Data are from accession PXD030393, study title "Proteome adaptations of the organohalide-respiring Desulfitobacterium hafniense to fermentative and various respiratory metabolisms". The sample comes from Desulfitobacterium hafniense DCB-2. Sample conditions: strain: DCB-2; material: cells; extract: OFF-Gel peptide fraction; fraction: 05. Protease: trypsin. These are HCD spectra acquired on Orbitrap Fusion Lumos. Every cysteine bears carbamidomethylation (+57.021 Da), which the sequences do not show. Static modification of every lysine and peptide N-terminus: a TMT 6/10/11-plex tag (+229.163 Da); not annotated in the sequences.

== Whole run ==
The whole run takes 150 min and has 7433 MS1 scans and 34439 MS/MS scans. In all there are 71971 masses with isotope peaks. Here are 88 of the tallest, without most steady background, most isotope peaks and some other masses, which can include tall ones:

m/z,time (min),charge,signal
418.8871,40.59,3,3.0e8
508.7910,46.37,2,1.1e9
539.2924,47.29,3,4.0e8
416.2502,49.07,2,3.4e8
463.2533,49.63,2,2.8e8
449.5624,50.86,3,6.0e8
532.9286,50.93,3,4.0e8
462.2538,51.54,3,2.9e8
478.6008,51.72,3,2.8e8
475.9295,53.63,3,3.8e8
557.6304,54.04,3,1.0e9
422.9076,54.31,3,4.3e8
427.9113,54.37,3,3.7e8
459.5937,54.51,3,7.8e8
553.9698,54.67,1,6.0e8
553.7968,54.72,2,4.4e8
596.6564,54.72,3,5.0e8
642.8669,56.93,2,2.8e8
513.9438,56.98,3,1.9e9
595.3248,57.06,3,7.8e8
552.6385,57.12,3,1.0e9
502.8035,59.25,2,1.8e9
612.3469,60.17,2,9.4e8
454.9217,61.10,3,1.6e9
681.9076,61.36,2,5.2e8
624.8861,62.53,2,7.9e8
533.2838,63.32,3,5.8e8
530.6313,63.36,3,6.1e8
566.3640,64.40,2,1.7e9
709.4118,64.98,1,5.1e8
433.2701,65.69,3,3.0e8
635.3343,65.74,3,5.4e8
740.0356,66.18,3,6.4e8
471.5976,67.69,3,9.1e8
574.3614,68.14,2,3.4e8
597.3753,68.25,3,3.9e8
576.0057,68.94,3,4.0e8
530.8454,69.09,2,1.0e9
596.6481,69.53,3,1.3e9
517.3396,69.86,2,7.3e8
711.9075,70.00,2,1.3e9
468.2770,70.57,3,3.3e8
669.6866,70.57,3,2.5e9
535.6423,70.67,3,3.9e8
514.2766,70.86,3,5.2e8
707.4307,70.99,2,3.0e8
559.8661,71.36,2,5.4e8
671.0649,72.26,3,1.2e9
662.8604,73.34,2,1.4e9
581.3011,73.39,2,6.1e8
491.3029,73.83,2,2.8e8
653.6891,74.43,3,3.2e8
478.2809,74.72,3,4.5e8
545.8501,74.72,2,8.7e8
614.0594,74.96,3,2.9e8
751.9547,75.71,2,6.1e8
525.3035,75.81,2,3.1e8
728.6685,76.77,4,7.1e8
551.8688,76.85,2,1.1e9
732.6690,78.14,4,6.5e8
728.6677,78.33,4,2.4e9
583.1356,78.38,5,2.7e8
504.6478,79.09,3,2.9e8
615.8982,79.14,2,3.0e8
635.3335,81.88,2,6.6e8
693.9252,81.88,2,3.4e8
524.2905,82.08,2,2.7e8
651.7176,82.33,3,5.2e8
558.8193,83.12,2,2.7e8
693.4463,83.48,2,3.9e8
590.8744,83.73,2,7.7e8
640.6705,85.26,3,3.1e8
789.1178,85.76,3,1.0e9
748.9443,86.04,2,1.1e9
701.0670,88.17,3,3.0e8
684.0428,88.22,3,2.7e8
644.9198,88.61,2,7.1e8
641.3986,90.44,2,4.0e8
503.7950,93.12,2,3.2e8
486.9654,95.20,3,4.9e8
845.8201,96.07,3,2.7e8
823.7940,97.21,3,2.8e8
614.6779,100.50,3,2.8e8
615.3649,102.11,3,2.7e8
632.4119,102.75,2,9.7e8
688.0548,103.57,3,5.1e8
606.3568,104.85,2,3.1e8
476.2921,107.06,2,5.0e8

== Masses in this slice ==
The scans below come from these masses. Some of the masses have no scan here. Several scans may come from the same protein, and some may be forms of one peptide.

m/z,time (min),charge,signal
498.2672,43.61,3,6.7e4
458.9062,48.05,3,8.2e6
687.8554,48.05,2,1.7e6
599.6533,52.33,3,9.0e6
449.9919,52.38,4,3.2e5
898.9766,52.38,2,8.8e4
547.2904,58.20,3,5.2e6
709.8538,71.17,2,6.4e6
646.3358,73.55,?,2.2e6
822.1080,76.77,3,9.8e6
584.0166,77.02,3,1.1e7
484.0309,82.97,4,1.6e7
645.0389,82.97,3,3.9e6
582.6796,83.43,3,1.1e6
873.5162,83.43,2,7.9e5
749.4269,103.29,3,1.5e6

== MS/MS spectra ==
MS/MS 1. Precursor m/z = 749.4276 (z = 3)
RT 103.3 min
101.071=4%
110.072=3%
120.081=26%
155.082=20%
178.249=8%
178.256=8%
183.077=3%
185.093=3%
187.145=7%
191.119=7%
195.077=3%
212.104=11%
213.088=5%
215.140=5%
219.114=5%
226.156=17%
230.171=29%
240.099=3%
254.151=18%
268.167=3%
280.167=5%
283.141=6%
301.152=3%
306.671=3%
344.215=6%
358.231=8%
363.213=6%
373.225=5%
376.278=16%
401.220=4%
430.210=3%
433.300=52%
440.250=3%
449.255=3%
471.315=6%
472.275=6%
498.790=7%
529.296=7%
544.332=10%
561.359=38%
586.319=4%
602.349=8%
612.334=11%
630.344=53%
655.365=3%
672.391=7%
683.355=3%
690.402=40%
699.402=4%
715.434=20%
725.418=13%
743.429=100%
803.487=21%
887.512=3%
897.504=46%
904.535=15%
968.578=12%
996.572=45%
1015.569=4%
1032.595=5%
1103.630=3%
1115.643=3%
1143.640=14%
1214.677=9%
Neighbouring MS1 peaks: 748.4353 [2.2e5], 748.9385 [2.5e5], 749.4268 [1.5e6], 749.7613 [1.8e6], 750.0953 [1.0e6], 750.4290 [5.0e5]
Annotation:
mz,ion
376.278,y1
433.300,y2
561.359,y3
690.402,y4
803.487,y5
904.535,y6
1032.595,y7
1103.630,y8
344.215,b1
472.275,b2
529.296,b3
630.344,b4
743.429,b5
897.504,b7
996.572,b8
1143.640,b9
1214.677,b10
544.332,y3-17
672.391,y4-18
887.512,y6-17
1015.569,y7-17
612.334,b4-18
725.418,b5-18
602.349,a4
715.434,a5
968.578,a8
1115.643,a9
155.082,internal PG
187.145,internal TL-28
191.119,internal FA-28
215.140,internal TL
219.114,internal FA
254.151,internal PGV
268.167,internal LPG
283.141,internal AQT-18
301.152,internal AQT
401.220,internal PGVF
101.071,imm. Q
120.081,imm. F
230.171,tag ion
Sequences that fit:
#1 NQGTLPGVFAQTLEQGK - 0.99
Source protein: Carbamoyl phosphate synthase small chain (carA, B8FT11)

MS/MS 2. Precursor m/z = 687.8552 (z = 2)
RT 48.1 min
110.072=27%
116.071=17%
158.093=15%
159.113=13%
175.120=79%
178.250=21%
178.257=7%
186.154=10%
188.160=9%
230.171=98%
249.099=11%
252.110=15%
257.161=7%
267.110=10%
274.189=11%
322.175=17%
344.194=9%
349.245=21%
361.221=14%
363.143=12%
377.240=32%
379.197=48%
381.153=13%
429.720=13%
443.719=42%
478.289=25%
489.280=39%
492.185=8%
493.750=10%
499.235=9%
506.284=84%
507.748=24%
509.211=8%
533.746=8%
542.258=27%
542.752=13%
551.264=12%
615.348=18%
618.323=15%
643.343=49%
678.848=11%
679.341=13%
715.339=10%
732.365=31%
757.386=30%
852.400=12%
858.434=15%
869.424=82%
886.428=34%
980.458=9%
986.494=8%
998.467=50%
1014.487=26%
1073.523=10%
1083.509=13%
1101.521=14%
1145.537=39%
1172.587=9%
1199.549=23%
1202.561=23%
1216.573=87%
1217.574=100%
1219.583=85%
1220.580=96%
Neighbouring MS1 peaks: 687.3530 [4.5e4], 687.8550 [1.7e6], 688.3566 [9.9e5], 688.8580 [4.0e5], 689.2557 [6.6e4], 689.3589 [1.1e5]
Annotation:
mz,ion
175.120,y1
274.189,y2
361.221,y3
489.280,y4
618.323,y5
732.365,y6
869.424,y7
998.467,y8
377.240,b1
506.284,b2
643.343,b3
757.386,b4
379.197,b4^2+
886.428,b5
443.719,b5^2+
1014.487,b6
507.748,b6^2+
1101.521,b7
551.264,b7^2+
158.093,y1-17
257.161,y2-17
344.194,y3-17
715.339,y6-17
852.400,y7-17
980.458,y8-18
499.235,b6-17^2+
1083.509,b7-18
542.258,b7-18^2+
542.752,b7-17^2+
349.245,a1
478.289,a2
615.348,a3
858.434,a5
986.494,a6
1073.523,a7
678.848,precursor-18^2+
679.341,precursor-17^2+
249.099,internal EH-18
252.110,internal HN
267.110,internal EH
363.143,internal EHN-18
381.153,internal EHN
509.211,internal HNEQ
110.072,imm. H
230.171,tag ion
Sequences that fit:
#1 FEHNEQSVR - 0.99
Source protein: Deoxyguanosinetriphosphate triphosphohydrolase (Dhaf_4219, B8FTY4)

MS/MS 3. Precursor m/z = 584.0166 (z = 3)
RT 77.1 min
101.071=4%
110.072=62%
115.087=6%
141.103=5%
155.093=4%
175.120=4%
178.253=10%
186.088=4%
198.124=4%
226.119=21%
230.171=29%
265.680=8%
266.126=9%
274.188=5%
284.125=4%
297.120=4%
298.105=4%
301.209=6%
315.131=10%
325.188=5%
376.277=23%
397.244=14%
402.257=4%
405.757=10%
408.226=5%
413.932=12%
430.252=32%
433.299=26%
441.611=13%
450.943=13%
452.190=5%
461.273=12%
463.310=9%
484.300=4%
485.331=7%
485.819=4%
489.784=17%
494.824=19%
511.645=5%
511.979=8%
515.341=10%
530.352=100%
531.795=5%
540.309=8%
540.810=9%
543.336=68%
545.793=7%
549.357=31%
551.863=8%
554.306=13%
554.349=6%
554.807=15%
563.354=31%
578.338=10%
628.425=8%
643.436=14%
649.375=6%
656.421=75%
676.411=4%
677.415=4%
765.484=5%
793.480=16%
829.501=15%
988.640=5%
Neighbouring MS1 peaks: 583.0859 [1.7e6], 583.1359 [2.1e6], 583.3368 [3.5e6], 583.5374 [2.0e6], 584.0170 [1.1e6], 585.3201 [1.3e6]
Annotation:
mz,ion
376.277,y1
433.299,y2
530.352,y3
265.680,y3^2+
643.436,y4
829.501,y6
301.209,b1
430.252,b2
543.336,b3
656.421,b4
793.480,b5
397.244,b5^2+
461.273,b6^2+
489.784,b7^2+
554.306,b8^2+
545.793,b8-17^2+
402.257,a2
515.341,a3
628.425,a4
765.484,a5
578.338,precursor-17^3+
186.088,internal QG
266.126,internal HQ
297.120,internal QGE-18
315.131,internal QGE
452.190,internal HQGE
101.071,imm. Q
110.072,imm. H
230.171,tag ion
554.807,b8^2+ isotope
Sequences that fit:
#1 AELIHQGELPGK - 0.99
Source protein: Deoxyguanosinetriphosphate triphosphohydrolase (Dhaf_4219, B8FTY4)

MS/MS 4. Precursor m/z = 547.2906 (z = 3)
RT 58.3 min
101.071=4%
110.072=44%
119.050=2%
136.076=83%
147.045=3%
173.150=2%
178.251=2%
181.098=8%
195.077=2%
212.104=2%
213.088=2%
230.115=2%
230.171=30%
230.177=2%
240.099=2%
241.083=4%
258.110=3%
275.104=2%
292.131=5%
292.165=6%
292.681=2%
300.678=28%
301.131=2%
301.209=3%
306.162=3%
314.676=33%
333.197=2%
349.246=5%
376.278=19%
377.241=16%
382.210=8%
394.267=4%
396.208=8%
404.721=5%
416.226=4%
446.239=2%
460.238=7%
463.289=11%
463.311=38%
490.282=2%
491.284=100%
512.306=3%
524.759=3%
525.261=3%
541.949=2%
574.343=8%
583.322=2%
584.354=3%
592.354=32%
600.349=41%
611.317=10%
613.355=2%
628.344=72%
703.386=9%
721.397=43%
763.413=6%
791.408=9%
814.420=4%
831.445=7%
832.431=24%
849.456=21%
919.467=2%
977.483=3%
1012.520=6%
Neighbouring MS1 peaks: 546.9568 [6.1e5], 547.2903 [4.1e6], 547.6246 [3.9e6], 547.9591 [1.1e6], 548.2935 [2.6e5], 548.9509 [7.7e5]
Annotation:
mz,ion
376.278,y1
463.311,y2
592.354,y3
721.397,y4
849.456,y5
1012.520,y6
377.241,b1
491.284,b2
628.344,b3
314.676,b3^2+
791.408,b4
396.208,b4^2+
919.467,b5
460.238,b5^2+
524.759,b6^2+
574.343,y3-18
703.386,y4-18
831.445,y5-18
832.431,y5-17
416.226,y5-18^2+
611.317,b3-17
306.162,b3-17^2+
349.246,a1
463.289,a2
600.349,a3
763.413,a4
230.115,internal QE-28
240.099,internal QE-18
258.110,internal QE
292.131,internal YQ
301.131,internal HY
101.071,imm. Q
110.072,imm. H
136.076,imm. Y
230.171,tag ion
525.261,b6^2+ isotope
Sequences that fit:
#1 FNHYQEESK - 0.99
Source protein: DUF1232 domain-containing protein (Dhaf_0867, B8FX44)

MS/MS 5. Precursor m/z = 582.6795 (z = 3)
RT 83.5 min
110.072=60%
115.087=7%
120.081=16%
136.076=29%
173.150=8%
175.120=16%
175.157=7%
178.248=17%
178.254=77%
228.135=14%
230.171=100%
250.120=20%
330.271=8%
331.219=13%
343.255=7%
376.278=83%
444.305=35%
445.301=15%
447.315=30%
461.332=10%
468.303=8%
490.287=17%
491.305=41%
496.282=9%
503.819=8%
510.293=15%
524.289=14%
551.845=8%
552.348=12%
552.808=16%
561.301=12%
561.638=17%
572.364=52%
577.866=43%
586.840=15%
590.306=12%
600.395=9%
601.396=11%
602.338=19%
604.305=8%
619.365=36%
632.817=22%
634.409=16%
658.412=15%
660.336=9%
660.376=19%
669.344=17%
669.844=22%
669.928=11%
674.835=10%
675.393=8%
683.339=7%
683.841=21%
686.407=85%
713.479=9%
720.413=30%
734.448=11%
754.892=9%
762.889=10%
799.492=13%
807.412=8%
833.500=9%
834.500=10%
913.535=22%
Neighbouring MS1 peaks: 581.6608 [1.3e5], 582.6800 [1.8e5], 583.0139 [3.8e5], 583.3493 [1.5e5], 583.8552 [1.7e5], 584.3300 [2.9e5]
Annotation:
mz,ion
376.278,y1
491.305,y2
619.365,y3
720.413,y4
833.500,y5
331.219,b1
444.305,b2
572.364,b3
686.407,b4
799.492,b5
913.535,b6
602.338,y3-17
658.412,a4
230.171,tag ion
Sequences that fit:
#1 TLQNINLTQDK - 0.99
Source protein: DUF1232 domain-containing protein (Dhaf_0867, B8FX44)

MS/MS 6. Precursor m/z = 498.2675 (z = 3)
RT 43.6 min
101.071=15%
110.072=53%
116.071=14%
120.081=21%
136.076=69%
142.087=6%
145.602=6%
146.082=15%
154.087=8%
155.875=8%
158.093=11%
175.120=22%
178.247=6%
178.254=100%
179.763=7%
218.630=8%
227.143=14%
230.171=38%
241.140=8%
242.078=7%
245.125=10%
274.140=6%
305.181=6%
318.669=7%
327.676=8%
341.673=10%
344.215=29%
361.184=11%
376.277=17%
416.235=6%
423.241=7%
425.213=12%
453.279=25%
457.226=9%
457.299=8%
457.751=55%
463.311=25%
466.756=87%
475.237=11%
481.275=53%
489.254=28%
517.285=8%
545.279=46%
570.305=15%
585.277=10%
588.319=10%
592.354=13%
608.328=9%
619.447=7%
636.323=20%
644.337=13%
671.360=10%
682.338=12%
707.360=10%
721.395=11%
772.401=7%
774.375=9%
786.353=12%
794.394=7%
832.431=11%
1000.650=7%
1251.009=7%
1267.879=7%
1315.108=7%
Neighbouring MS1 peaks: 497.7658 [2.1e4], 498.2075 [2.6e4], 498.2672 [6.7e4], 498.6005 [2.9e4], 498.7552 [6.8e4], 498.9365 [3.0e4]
Compared with scan 4, this peptide measures about 147.07 Da lighter. Shared peaks include that scan's y1, y2, y3 and y4. Shifted by that mass, divided by the ion's charge: that scan's b2 to 344.215 (b1 here), b3 to 481.275 (b2 here), b3^2+ to 241.140 (b2^2+ here), b4 to 644.337 (b3 here), b5 to 772.401 (b4 here).
Annotation:
mz,ion
376.277,y1
463.311,y2
592.354,y3
721.395,y4
344.215,b1
481.275,b2
241.140,b2^2+
644.337,b3
772.401,b4
832.431,y5-17
453.279,a2
101.071,imm. Q
110.072,imm. H
136.076,imm. Y
230.171,tag ion
Sequences that fit:
#1 NHYQEESK - 0.99
Source protein: DUF1232 domain-containing protein (Dhaf_0867, B8FX44)

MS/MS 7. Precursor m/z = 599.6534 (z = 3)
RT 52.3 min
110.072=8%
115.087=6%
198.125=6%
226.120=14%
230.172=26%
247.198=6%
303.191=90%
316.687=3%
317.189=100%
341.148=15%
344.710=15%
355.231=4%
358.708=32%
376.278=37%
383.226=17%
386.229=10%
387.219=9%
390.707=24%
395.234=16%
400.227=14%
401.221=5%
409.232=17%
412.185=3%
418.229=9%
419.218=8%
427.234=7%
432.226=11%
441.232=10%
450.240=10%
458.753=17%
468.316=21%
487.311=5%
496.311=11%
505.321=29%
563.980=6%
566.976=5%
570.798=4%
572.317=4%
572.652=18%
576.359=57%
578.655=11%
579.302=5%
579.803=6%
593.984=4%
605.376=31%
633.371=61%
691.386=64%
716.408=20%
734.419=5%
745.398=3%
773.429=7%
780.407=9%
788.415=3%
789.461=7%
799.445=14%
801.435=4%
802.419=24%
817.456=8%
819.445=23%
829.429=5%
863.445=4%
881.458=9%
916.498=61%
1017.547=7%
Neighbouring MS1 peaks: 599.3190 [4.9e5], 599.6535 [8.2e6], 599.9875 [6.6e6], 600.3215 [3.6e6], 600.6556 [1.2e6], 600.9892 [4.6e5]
Annotation:
mz,ion
376.278,y1
505.321,y2
576.359,y3
691.386,y4
819.445,y5
916.498,y6
458.753,y6^2+
1017.547,y7
383.226,b1
496.311,b2
633.371,b3
317.189,b3^2+
780.407,b4
390.707,b4^2+
881.458,b5
441.232,b5^2+
487.311,y2-18
801.435,y5-18
802.419,y5-17
401.221,y5-18^2+
450.240,y6-17^2+
716.408,b4-64
817.456,b5-64
863.445,b5-18
432.226,b5-18^2+
355.231,a1
468.316,a2
605.376,a3
593.984,precursor-17^3+
198.125,internal PQ-28
226.120,internal PQ
341.148,internal PQD
412.185,internal PQDA
110.072,imm. H
230.172,tag ion
Sequences that fit:
#1 H(+15.99)IHM(+15.99)TPQDAEK - 0.90
Source protein: Phosphate propanoyltransferase (Dhaf_4034, B8FT28)

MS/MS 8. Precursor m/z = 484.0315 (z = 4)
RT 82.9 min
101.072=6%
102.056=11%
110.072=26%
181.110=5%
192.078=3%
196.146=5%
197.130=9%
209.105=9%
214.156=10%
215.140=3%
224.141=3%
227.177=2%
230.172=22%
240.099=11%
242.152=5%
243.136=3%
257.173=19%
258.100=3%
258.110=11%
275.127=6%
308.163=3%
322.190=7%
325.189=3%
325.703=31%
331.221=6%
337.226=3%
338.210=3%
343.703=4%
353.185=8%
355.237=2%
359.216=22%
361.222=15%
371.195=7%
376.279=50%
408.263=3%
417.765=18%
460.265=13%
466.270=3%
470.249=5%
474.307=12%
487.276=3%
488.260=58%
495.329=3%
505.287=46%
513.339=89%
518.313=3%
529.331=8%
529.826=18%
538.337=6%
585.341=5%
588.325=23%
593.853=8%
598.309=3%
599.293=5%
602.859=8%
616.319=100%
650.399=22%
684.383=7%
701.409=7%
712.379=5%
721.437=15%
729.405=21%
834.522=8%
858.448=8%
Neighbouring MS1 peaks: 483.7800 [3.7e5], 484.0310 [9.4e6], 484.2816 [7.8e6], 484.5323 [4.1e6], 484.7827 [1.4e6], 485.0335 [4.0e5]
Annotation:
mz,ion
376.279,y1
513.339,y2
257.173,y2^2+
650.399,y3
325.703,y3^2+
721.437,y4
361.222,y4^2+
834.522,y5
417.765,y5^2+
474.307,y6^2+
538.337,y7^2+
602.859,y8^2+
359.216,b1
488.260,b2
616.319,b3
729.405,b4
858.448,b5
495.329,y2-18
529.826,y7-17^2+
593.853,y8-18^2+
470.249,b2-18
598.309,b3-18
599.293,b3-17
712.379,b4-17
331.221,a1
460.265,a2
588.325,a3
701.409,a4
181.110,internal AH-28
209.105,internal AH
214.156,internal QL-28
215.140,internal LE-28
227.177,internal IL
240.099,internal EQ-18
242.152,internal QL
243.136,internal LE
258.110,internal EQ
275.127,internal HH
322.190,internal LAH
353.185,internal EQL-18
355.237,internal QIL
371.195,internal EQL
101.072,imm. Q
102.056,imm. E
110.072,imm. H
230.172,tag ion
Sequences that fit:
#1 EEQLEQILAHHK - 0.99
Source protein: NADH dehydrogenase (Ubiquinone) 24 kDa subunit (Dhaf_1396, B8G2D4)

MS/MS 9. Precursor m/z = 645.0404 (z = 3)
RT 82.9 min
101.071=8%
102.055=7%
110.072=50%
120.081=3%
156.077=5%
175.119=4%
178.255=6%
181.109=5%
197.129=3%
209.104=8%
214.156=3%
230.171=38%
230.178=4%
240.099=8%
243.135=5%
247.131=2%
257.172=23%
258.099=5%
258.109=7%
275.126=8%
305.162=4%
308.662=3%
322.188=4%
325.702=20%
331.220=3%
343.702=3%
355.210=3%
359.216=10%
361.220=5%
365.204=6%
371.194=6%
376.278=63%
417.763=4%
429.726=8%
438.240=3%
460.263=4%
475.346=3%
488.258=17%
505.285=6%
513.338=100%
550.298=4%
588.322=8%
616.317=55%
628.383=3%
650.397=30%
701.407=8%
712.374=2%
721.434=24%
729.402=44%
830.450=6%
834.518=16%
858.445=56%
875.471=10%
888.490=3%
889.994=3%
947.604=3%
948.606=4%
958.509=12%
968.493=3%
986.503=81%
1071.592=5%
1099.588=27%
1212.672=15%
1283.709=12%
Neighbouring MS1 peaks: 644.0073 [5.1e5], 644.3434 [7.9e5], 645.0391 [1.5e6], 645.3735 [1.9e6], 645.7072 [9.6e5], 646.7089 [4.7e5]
Same neutral mass as scan 8, in a different charge state and at about the same time. The peaks in common include scan 8's y2, y2^2+, y3, y3^2+, y4, y4^2+, y5 and y5^2+.
Annotation:
mz,ion
376.278,y1
513.338,y2
257.172,y2^2+
650.397,y3
325.702,y3^2+
721.434,y4
361.220,y4^2+
834.518,y5
417.763,y5^2+
947.604,y6
359.216,b1
488.258,b2
616.317,b3
729.402,b4
858.445,b5
986.503,b6
1099.588,b7
1212.672,b8
1283.709,b9
712.374,b4-17
968.493,b6-18
331.220,a1
460.263,a2
588.322,a3
701.407,a4
830.450,a5
958.509,a6
1071.592,a7
181.109,internal AH-28
209.104,internal AH
240.099,internal EQ-18
243.135,internal LE
247.131,internal HH-28
258.109,internal EQ
275.126,internal HH
322.188,internal LAH
371.194,internal EQL
101.071,imm. Q
102.055,imm. E
110.072,imm. H
230.171,tag ion
948.606,y6 isotope
Sequences that fit:
#1 EEQLEQILAHHK - 0.99
Source protein: NADH dehydrogenase (Ubiquinone) 24 kDa subunit (Dhaf_1396, B8G2D4)

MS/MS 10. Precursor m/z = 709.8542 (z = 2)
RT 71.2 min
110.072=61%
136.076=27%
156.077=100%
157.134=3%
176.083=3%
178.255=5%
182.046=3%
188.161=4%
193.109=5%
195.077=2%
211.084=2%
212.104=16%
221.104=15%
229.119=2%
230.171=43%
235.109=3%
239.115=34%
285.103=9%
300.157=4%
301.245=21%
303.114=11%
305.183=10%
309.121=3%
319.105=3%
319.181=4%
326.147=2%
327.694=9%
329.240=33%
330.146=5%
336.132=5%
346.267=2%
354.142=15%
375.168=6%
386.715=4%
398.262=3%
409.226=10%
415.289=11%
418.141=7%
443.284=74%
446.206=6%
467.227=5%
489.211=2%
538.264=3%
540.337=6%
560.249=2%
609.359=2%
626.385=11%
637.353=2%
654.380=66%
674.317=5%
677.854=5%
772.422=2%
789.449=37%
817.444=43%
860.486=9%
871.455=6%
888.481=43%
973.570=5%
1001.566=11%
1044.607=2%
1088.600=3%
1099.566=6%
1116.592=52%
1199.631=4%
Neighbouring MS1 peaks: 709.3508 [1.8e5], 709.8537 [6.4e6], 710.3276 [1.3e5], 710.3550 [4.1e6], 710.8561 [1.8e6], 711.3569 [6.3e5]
Annotation:
mz,ion
156.077,y1
303.114,y2
418.141,y3
329.240,b1
443.284,b2
540.337,b3
654.380,b4
817.444,b5
888.481,b6
1001.566,b7
1116.592,b8
239.115,y2-64
285.103,y2-18
354.142,y3-64
467.227,y4-64
538.264,y5-64
637.353,b4-17
871.455,b6-17
1099.566,b8-17
1199.631,b9-64
301.245,a1
415.289,a2
626.385,a4
789.449,a5
860.486,a6
973.570,a7
1088.600,a8
677.854,precursor-64^2+
212.104,internal NP
229.119,internal LD
235.109,internal YA
300.157,internal ALD
326.147,internal NPN
375.168,internal PNY
446.206,internal PNYA
489.211,internal NPNY
674.317,internal PNYALD
110.072,imm. H
136.076,imm. Y
230.171,tag ion
Sequences that fit:
#1 VNPNYALDM(+15.99)H - 0.99
Source protein: Phosphate propanoyltransferase (Dhaf_4034, B8FT28)

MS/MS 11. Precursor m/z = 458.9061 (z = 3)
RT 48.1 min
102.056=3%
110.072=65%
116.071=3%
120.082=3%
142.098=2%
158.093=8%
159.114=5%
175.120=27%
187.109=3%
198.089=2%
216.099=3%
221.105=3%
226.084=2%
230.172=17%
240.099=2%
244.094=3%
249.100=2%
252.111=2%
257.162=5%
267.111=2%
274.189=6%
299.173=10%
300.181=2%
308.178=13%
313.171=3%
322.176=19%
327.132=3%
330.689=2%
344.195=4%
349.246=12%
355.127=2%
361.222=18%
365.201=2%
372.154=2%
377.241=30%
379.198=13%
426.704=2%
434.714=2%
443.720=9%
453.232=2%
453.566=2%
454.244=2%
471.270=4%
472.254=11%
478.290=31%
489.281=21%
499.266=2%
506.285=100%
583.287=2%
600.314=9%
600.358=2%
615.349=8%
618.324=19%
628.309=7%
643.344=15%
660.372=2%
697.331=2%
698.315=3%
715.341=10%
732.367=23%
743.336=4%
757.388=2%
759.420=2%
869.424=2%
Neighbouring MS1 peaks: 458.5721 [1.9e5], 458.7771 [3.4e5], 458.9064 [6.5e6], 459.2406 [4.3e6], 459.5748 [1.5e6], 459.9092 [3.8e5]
Same neutral mass as scan 2, in a different charge state and at about the same time. Recurring here: that scan's b5^2+, y1, y2, y3, y4, y5, y6 and y7.
Annotation:
mz,ion
175.120,y1
274.189,y2
361.222,y3
489.281,y4
618.324,y5
732.367,y6
869.424,y7
377.241,b1
506.285,b2
643.344,b3
322.176,b3^2+
757.388,b4
379.198,b4^2+
443.720,b5^2+
158.093,y1-17
257.162,y2-17
344.195,y3-17
471.270,y4-18
472.254,y4-17
600.314,y5-18
715.341,y6-17
426.704,y7-17^2+
313.171,b3-18^2+
434.714,b5-18^2+
349.246,a1
478.290,a2
615.349,a3
453.232,precursor-17^3+
159.114,internal SV-28
187.109,internal SV
198.089,internal QS-18
216.099,internal QS
226.084,internal NE-18
244.094,internal NE
249.100,internal EH-18
252.111,internal HN
267.111,internal EH
372.154,internal NEQ
102.056,imm. E
110.072,imm. H
120.082,imm. F
230.172,tag ion
453.566,precursor-17^3+ isotope
Sequences that fit:
#1 FEHNEQSVR - 0.99
Source protein: Deoxyguanosinetriphosphate triphosphohydrolase (Dhaf_4219, B8FTY4)

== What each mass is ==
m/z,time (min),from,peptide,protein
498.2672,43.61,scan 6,NHYQEESK,DUF1232 domain-containing protein (B8FX44)
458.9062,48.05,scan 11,FEHNEQSVR,Deoxyguanosinetriphosphate triphosphohydrolase (B8FTY4)
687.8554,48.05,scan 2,FEHNEQSVR,Deoxyguanosinetriphosphate triphosphohydrolase (B8FTY4)
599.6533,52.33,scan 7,H(+15.99)IHM(+15.99)TPQDAEK,Phosphate propanoyltransferase (B8FT28)
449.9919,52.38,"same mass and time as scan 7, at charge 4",H(+15.99)IHM(+15.99)TPQDAEK,Phosphate propanoyltransferase (B8FT28)
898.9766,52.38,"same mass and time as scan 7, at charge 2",H(+15.99)IHM(+15.99)TPQDAEK,Phosphate propanoyltransferase (B8FT28)
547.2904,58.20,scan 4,FNHYQEESK,DUF1232 domain-containing protein (B8FX44)
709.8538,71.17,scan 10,VNPNYALDM(+15.99)H,Phosphate propanoyltransferase (B8FT28)
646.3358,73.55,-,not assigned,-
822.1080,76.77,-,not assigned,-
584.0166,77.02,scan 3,AELIHQGELPGK,Deoxyguanosinetriphosphate triphosphohydrolase (B8FTY4)
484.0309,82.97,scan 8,EEQLEQILAHHK,NADH dehydrogenase (Ubiquinone) 24 kDa subunit (B8G2D4)
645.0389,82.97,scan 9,EEQLEQILAHHK,NADH dehydrogenase (Ubiquinone) 24 kDa subunit (B8G2D4)
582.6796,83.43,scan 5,TLQNINLTQDK,DUF1232 domain-containing protein (B8FX44)
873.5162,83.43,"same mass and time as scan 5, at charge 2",TLQNINLTQDK,DUF1232 domain-containing protein (B8FX44)
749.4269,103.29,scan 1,NQGTLPGVFAQTLEQGK,carA

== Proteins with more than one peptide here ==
- Scans 2, 3 and 11: 2 peptides of Deoxyguanosinetriphosphate triphosphohydrolase (Dhaf_4219, B8FTY4). These scans cover residues 130-138 and 196-207 of its 329 residues.
- Scans 4, 5 and 6: 3 peptides of DUF1232 domain-containing protein (Dhaf_0867, B8FX44). These scans cover residues 15-23 and 25-35 of its 142 residues.
- Scans 7 and 10: 2 peptides of Phosphate propanoyltransferase (Dhaf_4034, B8FT28). These scans cover residues 123-133 and 161-170 of its 192 residues.